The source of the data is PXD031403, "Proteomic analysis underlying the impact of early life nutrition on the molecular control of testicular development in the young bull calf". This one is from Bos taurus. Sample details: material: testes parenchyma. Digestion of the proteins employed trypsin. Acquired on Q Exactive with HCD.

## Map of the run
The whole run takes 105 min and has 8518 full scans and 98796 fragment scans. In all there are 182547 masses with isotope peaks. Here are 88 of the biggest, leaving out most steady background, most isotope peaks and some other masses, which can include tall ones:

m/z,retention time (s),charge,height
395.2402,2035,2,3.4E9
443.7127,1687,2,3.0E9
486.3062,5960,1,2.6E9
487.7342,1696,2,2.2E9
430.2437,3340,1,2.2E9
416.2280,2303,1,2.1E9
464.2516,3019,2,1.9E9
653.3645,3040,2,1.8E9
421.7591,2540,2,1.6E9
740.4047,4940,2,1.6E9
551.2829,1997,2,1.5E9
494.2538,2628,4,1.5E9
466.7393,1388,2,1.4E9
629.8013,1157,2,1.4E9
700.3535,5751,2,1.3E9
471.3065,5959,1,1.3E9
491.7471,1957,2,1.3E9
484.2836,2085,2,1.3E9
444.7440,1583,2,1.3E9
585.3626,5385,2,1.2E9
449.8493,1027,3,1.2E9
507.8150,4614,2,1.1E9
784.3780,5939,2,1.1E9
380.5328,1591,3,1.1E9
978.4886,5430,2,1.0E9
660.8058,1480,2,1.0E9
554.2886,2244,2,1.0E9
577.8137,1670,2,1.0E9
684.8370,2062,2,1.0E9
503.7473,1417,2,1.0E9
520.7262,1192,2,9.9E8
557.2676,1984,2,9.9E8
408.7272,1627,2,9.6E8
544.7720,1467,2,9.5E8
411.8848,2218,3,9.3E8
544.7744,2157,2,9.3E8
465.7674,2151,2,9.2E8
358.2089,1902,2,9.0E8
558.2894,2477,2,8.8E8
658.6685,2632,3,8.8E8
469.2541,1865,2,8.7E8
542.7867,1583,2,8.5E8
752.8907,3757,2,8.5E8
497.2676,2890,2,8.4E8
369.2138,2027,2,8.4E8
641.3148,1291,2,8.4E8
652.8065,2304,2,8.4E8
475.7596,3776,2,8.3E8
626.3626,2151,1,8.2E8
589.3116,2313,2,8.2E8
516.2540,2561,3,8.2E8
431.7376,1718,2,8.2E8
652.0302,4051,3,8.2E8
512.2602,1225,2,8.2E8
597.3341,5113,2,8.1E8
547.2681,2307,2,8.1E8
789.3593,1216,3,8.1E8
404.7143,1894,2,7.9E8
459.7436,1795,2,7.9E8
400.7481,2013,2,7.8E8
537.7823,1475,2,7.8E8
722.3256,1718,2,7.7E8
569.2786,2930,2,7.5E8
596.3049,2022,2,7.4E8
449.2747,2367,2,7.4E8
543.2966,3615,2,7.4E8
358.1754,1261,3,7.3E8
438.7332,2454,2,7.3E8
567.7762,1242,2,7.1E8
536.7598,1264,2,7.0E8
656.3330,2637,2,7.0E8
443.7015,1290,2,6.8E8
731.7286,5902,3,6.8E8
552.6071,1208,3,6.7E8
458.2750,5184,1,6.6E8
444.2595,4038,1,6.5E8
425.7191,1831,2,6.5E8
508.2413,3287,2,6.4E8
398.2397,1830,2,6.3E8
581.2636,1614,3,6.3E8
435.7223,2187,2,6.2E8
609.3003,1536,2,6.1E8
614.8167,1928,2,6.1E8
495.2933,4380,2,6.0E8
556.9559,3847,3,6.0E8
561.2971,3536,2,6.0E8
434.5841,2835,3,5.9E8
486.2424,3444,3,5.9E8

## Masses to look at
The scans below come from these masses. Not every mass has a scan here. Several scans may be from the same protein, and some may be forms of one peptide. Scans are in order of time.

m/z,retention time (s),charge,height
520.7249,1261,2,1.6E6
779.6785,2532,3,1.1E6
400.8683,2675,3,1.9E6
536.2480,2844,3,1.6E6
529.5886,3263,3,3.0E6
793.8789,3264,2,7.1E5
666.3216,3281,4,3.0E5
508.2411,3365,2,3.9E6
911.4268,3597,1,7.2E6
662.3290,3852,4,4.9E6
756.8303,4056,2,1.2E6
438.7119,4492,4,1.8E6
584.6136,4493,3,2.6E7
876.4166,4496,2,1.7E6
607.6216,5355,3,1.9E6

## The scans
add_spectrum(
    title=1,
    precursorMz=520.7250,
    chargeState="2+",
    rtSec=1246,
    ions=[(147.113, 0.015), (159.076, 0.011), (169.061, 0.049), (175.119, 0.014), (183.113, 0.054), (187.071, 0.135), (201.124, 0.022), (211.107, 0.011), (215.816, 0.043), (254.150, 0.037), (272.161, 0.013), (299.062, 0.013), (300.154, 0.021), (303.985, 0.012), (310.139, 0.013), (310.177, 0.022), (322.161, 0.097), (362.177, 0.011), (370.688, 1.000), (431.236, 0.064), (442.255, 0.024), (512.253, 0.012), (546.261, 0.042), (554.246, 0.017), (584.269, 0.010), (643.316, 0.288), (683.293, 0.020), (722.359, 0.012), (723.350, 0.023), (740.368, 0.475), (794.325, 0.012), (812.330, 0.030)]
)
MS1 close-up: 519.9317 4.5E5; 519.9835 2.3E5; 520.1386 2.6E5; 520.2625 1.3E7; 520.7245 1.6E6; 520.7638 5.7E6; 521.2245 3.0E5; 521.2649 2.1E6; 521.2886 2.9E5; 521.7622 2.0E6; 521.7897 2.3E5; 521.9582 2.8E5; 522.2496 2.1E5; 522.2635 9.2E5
Interpretation: EVEEDEYK (90%)
Peak labels: y1 = 147.113, a2 = 201.124, b2-H2O = 211.107, y2 = 310.177, y4 = 554.246, y5 = 683.293, y6-H2O = 794.325, y6 = 812.330
Looks chimeric with: EGIPPDQQR, charge 2, m/z 520.26; its peaks: y1 = 175.119, b2 = 187.071, b3 = 300.154, y3 = 431.236, y4 = 546.261, y5 = 643.316, y6 = 740.368

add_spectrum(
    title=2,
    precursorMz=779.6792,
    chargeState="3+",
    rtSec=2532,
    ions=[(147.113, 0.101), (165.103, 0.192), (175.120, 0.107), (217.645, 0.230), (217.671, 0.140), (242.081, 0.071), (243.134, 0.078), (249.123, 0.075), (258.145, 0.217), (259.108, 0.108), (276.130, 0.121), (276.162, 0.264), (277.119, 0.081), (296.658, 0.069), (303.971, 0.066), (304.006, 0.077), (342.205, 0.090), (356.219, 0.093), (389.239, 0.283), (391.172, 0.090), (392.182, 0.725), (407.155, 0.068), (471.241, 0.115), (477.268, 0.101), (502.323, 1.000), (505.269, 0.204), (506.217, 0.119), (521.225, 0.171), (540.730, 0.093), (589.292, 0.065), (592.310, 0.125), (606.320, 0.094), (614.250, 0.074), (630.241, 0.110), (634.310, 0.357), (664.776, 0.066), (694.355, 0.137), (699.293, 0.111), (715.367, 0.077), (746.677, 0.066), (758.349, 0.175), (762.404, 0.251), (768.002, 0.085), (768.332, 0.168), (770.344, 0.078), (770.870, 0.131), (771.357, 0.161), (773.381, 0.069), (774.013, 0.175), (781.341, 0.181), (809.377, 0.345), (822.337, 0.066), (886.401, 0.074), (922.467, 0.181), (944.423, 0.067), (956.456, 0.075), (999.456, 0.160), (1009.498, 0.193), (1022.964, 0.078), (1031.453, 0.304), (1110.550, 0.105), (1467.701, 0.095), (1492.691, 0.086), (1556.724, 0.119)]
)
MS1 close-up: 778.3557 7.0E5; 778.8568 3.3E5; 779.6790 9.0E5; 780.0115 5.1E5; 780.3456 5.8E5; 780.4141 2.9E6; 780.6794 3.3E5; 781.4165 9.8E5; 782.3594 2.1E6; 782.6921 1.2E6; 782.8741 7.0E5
Interpretation: FQSSHH[+57.0215]PSDM[+15.9949]TSLDQYVER (35%); alternatively FQSSH[+57.0215]HPSDM[+15.9949]TSLDQYVER (35%)
Too few site-determining ions to place the modification firmly.
Peak labels, assuming the first: y1 = 175.120, b2-NH3 = 259.108, b6^2+ = 391.172, internal YVE = 392.182, internal DQY = 407.155, b9^2+ = 540.730, b10^2+ = 614.250, b11^2+ = 664.776, y5 = 694.355, p-CH4SO^3+ = 758.349, y13-NH3^2+ = 770.344, p-NH3^3+ = 774.013, b6 = 781.341, y6 = 809.377, b14^2+ = 822.337, y7 = 922.467, y15^2+ = 944.423, y17-CH4SO^2+ = 999.456, y8 = 1009.498, y17^2+ = 1031.453, y9 = 1110.550, y13-CH4SO = 1492.691

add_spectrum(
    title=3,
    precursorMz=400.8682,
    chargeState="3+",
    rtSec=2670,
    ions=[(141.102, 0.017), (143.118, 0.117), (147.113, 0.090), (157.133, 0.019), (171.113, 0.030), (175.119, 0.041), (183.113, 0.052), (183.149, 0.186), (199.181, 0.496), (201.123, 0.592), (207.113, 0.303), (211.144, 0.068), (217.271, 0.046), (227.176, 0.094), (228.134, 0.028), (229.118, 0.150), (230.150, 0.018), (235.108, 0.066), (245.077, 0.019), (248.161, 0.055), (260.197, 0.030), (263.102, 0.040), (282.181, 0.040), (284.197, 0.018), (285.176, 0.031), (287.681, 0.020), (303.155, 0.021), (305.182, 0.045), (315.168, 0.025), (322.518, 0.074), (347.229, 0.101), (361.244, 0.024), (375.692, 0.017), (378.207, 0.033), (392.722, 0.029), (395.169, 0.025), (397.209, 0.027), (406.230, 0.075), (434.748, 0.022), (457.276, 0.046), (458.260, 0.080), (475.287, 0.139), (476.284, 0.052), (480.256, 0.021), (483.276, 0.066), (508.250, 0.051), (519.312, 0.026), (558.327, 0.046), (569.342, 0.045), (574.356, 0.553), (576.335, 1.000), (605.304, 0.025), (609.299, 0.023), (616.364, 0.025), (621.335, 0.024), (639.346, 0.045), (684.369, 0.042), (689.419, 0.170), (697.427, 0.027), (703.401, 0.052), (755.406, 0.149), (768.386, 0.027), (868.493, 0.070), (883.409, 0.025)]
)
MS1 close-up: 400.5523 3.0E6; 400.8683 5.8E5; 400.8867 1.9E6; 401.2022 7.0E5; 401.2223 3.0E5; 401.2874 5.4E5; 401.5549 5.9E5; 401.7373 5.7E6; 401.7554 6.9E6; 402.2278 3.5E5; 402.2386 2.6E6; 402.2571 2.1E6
Interpretation: GLFDEYGSK[+57.0215]K (35%)
Peak labels: a2 = 143.118, y1 = 147.113, b2 = 171.113, y6-H2O^2+ = 375.692, y4 = 476.284, y5-H2O = 621.335, y5 = 639.346, y6 = 768.386, y7 = 883.409

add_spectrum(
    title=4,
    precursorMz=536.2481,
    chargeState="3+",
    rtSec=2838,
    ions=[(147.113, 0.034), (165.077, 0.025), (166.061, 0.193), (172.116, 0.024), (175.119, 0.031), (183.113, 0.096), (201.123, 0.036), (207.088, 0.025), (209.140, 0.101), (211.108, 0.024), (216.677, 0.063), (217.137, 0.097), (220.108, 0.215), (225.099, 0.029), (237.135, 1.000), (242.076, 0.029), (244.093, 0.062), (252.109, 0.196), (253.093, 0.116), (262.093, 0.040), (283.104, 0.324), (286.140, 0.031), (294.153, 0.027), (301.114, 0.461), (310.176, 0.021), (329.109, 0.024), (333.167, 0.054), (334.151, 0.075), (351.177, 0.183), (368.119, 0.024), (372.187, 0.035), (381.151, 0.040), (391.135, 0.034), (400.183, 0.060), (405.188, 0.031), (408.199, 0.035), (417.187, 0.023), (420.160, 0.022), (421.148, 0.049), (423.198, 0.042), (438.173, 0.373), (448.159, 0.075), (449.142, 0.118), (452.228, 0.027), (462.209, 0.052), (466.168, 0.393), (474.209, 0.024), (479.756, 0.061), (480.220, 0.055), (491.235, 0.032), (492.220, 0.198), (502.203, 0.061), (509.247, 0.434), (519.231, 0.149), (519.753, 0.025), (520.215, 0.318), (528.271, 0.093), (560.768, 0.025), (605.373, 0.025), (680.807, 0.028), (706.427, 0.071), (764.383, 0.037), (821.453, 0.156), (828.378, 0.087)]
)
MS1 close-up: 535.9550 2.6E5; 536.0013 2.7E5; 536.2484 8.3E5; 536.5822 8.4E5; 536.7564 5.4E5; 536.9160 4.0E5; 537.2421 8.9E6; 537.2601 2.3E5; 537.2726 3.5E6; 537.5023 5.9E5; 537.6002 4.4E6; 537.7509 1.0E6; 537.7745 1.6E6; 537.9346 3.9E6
Interpretation: EVEEDEYK[+57.0215]AFYK (25%)
Peak labels: y1 = 147.113, a2 = 201.123, b2-H2O = 211.108, y2 = 310.176, y8^2+ = 560.768, y10-H2O^2+ = 680.807

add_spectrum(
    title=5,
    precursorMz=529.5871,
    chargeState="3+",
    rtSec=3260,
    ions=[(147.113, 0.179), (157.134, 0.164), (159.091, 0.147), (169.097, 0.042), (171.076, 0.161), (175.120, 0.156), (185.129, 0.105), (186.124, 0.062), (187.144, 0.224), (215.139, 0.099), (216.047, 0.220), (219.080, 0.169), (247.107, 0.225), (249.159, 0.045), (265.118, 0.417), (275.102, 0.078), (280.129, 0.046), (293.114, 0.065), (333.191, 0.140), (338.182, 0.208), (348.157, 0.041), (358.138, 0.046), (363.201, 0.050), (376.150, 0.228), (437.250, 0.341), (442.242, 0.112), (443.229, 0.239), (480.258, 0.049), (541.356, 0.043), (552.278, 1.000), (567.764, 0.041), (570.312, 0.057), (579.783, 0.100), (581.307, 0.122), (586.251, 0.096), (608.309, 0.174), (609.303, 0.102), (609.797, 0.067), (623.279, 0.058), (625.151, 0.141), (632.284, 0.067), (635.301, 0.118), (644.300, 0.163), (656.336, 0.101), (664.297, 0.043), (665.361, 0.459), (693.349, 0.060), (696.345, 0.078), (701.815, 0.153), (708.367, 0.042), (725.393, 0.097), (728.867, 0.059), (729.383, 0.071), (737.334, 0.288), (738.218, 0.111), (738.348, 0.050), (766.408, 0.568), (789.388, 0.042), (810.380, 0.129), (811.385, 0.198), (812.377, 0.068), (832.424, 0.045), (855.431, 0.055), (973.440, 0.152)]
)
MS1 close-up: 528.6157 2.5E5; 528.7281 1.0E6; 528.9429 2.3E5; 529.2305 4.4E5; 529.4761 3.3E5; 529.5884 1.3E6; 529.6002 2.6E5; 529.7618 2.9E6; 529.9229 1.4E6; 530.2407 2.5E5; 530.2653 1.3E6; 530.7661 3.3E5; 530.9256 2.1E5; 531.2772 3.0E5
Interpretation: IADEK[+57.0215]YNDTFWK (90%)
Peak labels: y1 = 147.113, a2 = 157.134, imm. W = 159.091, b2 = 185.129, y2 = 333.191, y3 = 480.258, y8^2+ = 579.783, y4 = 581.307, y9-H2O^2+ = 635.301, y9^2+ = 644.300, y10^2+ = 701.815, y11^2+ = 737.334, y6 = 810.380, y7 = 973.440

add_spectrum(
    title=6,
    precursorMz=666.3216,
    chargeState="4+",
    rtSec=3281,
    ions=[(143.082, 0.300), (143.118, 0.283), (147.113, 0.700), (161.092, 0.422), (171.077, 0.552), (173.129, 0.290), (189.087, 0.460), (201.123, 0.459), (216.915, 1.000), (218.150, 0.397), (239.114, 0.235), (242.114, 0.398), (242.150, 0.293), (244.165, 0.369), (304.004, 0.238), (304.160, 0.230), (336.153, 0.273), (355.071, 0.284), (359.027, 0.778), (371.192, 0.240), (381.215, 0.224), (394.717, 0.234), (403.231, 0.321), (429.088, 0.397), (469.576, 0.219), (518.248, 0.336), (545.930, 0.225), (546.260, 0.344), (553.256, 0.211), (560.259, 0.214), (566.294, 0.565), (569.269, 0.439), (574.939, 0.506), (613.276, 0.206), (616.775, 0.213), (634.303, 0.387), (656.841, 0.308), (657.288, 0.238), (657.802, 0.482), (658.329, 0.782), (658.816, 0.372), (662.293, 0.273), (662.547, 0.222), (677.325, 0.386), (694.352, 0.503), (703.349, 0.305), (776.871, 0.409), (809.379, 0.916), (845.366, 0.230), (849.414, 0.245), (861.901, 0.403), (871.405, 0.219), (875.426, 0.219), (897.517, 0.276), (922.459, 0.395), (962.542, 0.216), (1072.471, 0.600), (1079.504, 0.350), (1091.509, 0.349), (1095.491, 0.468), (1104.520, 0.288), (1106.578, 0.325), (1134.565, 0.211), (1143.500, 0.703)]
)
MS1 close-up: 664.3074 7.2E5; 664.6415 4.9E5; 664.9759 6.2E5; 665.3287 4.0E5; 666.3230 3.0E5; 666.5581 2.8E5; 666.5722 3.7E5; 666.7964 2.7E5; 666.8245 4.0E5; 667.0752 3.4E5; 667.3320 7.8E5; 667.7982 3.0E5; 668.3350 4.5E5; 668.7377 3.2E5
Interpretation: LLRFQSSHHPSDM[+15.9949]TSLDQYVER (90%)
Peak labels: y2 = 304.160, y3 = 403.231, b13^3+ = 518.248, y4 = 566.294, y5-NH3 = 677.325, y5 = 694.352, b12^2+ = 703.349, b13^2+ = 776.871, y6 = 809.379, b15-H2O^2+ = 861.901, y7 = 922.459, b9 = 1106.578

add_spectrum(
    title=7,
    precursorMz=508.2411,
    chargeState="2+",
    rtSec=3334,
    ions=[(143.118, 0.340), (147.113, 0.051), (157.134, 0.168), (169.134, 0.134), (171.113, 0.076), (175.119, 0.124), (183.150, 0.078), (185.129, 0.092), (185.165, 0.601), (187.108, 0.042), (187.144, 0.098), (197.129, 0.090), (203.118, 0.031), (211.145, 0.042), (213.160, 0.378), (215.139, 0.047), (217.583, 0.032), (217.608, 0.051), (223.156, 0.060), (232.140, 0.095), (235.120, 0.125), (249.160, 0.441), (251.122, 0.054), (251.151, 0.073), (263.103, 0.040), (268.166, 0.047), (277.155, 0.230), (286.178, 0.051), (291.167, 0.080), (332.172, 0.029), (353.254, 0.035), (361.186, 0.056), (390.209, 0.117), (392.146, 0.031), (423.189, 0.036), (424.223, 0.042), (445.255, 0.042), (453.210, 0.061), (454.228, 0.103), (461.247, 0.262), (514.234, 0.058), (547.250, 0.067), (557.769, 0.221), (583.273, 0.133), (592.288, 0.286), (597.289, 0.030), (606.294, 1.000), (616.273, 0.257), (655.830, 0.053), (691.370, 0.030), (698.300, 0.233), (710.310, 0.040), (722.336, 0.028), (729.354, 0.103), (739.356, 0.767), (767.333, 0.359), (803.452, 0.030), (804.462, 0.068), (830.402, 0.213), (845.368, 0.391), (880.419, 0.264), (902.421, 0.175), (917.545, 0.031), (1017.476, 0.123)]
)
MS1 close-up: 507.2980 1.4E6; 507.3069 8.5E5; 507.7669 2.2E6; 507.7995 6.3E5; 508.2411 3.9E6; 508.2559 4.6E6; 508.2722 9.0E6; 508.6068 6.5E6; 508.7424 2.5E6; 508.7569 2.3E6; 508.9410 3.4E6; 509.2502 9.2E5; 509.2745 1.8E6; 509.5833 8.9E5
Interpretation: GLFDEYGSK (99%)
Peak labels: a2 = 143.118, y1 = 147.113, b2 = 171.113, y3 = 291.167, y7^2+ = 423.189, y4 = 454.228, y5 = 583.273, y6 = 698.300, y7 = 845.368
Looks chimeric with: IVVPPHLGYGEEGR, charge 3, m/z 508.27; its peaks: y1 = 175.119, b2 = 213.160, y2 = 232.140, y3 = 361.186, y5 = 547.250, y6 = 710.310, y7 = 767.333, y8 = 880.419, y9 = 1017.476

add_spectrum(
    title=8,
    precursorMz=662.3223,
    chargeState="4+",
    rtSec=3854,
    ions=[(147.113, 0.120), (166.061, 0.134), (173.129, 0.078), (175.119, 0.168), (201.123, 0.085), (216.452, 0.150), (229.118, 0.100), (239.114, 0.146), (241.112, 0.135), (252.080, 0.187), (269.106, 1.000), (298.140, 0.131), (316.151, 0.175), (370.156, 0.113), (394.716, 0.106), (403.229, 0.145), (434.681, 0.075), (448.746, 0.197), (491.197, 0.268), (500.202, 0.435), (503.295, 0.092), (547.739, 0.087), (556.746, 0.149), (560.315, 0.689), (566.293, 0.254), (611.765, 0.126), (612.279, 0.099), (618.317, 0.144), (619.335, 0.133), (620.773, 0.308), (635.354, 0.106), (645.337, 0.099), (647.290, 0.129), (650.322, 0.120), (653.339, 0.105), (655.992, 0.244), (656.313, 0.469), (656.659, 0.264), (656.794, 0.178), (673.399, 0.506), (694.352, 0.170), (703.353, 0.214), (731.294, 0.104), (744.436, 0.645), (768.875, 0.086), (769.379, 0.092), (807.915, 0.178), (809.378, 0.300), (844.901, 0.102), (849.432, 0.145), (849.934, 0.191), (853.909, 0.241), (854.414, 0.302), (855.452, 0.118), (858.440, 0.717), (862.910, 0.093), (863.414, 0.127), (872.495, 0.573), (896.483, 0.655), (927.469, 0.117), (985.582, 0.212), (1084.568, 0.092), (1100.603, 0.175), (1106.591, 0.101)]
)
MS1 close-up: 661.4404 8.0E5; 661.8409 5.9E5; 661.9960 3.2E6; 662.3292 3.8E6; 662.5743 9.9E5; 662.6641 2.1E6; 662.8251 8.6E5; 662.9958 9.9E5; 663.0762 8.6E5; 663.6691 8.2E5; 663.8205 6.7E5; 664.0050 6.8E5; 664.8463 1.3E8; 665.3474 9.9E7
Against scan 6, this peptide measures about 16.00 Da lighter. The peaks in common include that scan's b9, b12^2+, y3, y4, y5 and y6. Shifted by that mass, divided by the ion's charge: that scan's b13^2+ to 768.875.
Interpretation: LLRFQSSHHPSDMTSLDQYVER (90%)
Peak labels: y1 = 175.119, y3 = 403.229, y4 = 566.293, y5 = 694.352, b12^2+ = 703.353, b13^2+ = 768.875, b13^2+ M+1 = 769.379, y6 = 809.378, b15-H2O^2+ = 853.909, b15-H2O^2+ M+1 = 854.414, b15^2+ = 862.910, b15^2+ M+1 = 863.414, b9 = 1106.591
Looks chimeric with: MHTTFEHDIQALGTQVR, charge 3, m/z 661.99; its peaks: b2 = 269.106, b3 = 370.156, y4 = 503.295, y5 = 560.315, y6 = 673.399, y7 = 744.436, y8 = 872.495, y9 = 985.582, y10 = 1100.603

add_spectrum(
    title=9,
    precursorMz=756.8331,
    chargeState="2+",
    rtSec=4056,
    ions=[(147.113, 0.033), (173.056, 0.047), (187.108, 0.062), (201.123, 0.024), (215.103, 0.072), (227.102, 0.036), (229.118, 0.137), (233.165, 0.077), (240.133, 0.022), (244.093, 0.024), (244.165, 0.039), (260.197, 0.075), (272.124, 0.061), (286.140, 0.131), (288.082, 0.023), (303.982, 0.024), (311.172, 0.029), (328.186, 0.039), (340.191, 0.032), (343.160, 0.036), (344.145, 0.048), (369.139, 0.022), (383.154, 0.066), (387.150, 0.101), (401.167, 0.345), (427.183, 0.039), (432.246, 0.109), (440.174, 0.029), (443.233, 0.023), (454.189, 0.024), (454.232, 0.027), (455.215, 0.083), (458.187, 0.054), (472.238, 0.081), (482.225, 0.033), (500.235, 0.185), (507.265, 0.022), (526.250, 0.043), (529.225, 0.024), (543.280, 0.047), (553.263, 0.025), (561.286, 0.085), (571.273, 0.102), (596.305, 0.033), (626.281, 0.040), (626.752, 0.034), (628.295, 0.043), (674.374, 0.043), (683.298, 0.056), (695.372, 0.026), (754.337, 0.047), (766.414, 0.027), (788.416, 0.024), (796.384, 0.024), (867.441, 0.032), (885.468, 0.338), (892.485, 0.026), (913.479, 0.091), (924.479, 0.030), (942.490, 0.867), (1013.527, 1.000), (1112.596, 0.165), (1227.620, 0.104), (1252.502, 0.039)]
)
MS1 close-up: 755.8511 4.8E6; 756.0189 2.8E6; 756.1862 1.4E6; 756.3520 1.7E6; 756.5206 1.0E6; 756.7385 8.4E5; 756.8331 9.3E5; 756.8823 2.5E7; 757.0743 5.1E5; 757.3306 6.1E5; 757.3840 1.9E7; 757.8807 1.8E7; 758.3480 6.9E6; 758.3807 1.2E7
Interpretation: unassigned

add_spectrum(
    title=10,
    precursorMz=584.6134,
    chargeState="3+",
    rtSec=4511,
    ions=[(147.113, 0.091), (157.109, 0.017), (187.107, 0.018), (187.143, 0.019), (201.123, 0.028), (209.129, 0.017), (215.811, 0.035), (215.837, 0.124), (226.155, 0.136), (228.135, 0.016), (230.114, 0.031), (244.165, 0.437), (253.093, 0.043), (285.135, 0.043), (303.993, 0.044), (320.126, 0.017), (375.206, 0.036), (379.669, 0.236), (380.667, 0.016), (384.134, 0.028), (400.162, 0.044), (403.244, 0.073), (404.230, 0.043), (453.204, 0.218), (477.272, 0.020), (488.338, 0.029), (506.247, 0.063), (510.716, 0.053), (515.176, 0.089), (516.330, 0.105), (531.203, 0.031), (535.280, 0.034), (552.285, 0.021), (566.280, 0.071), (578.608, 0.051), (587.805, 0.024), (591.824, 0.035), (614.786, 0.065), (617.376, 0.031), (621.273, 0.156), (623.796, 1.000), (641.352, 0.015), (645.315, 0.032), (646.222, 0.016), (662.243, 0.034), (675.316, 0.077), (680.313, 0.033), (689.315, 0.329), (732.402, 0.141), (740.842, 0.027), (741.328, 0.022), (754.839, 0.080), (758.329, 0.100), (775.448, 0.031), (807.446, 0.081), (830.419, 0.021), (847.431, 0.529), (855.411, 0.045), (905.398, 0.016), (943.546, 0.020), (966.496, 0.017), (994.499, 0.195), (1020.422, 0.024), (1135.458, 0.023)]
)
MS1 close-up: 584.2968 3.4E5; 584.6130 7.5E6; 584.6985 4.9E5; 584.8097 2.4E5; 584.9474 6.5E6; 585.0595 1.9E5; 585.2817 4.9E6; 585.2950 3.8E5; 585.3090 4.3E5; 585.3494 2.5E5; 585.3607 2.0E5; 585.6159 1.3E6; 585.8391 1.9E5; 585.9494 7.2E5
Interpretation: RVFITDDFHDMMPK (99%)
Peak labels: y1 = 147.113, y2-H2O = 226.155, y2 = 244.165, internal HD = 253.093, internal FH = 285.135, y3 = 375.206, y6^2+ = 379.669, internal HDM = 384.134, internal DFH = 400.162, b3 = 403.244, y7^2+ = 453.204, y4 = 506.247, y8^2+ = 510.716, internal HDMM = 515.176, b4 = 516.330, internal FHDM = 531.203, b9^2+ = 566.280, p-H2O^3+ = 578.608, b10-H2O^2+ = 614.786, b5 = 617.376, y5 = 621.273, b10^2+ = 623.796, b11-H2O^2+ = 680.313, b11^2+ = 689.315, b6 = 732.402, b12^2+ = 754.839, y6 = 758.329, b7 = 847.431, y7 = 905.398, b8 = 994.499, y8 = 1020.422, y9 = 1135.458

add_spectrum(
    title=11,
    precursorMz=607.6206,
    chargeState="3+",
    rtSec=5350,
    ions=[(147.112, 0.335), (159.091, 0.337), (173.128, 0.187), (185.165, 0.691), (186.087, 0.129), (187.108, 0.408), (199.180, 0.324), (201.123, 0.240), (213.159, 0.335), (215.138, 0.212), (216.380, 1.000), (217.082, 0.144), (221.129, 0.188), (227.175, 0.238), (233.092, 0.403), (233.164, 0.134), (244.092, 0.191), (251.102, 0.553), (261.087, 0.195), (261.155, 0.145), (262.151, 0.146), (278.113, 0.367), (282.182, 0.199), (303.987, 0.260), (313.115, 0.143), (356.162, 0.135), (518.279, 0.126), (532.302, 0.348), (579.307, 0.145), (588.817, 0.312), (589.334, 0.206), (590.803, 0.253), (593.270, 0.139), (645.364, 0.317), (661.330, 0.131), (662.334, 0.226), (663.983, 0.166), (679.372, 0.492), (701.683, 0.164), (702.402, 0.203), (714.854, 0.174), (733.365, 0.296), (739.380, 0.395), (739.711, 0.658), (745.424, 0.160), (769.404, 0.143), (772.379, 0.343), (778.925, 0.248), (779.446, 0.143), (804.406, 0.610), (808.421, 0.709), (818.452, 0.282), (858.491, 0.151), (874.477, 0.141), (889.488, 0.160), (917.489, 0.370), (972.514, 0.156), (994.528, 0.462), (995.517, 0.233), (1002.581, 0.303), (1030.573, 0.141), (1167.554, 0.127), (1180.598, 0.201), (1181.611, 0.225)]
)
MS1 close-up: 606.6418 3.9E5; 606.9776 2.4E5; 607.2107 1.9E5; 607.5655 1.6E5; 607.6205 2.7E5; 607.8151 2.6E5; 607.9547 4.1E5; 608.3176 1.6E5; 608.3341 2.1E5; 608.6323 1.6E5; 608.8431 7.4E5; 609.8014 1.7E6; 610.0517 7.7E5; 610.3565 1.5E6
Interpretation: YNDTFWK[+58.0055]EFGTNIK (75%)
Peak labels: y1 = 147.112, imm. W = 159.091, b2-NH3 = 261.087, b2 = 278.113, y5 = 532.302, y9^2+ = 590.803, y6 = 679.372, y11^2+ = 714.854, y12^2+ = 772.379, y7 = 808.421, y8 = 994.528, y9 = 1180.598, y9 M+1 = 1181.611

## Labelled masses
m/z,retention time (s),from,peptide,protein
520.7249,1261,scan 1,EVEEDEYK,HSP90B1
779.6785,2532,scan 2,FQSSHH[+57.0215]PSDM[+15.9949]TSLDQYVER (only a guess),"HSP90B1, if the peptide is right"
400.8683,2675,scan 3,GLFDEYGSK[+57.0215]K (only a guess),"HSP90B1, if the peptide is right"
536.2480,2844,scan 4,EVEEDEYK[+57.0215]AFYK (only a guess),"HSP90B1, if the peptide is right"
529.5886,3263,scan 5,IADEK[+57.0215]YNDTFWK,HSP90B1
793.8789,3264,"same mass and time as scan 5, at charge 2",IADEK[+57.0215]YNDTFWK,HSP90B1
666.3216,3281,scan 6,LLRFQSSHHPSDM[+15.9949]TSLDQYVER,HSP90B1
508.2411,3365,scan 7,GLFDEYGSK,HSP90B1
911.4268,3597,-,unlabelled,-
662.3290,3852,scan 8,LLRFQSSHHPSDMTSLDQYVER,HSP90B1
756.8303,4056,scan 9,unlabelled,-
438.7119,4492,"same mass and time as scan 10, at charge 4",RVFITDDFHDMMPK,HSP90B1
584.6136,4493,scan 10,RVFITDDFHDMMPK,HSP90B1
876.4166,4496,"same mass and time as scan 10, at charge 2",RVFITDDFHDMMPK,HSP90B1
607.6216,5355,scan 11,YNDTFWK[+58.0055]EFGTNIK (uncertain),"HSP90B1, if the peptide is right"

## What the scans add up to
- Scans 1, 5, 6, 7, 8 and 10: 5 peptides of Endoplasmin (HSP90B1, Q95M18). These scans cover residues 349-356, 396-404, 415-428, 475-486 and 509-530 of its 804 residues. Scans 2, 3, 4 and 11 may belong here too.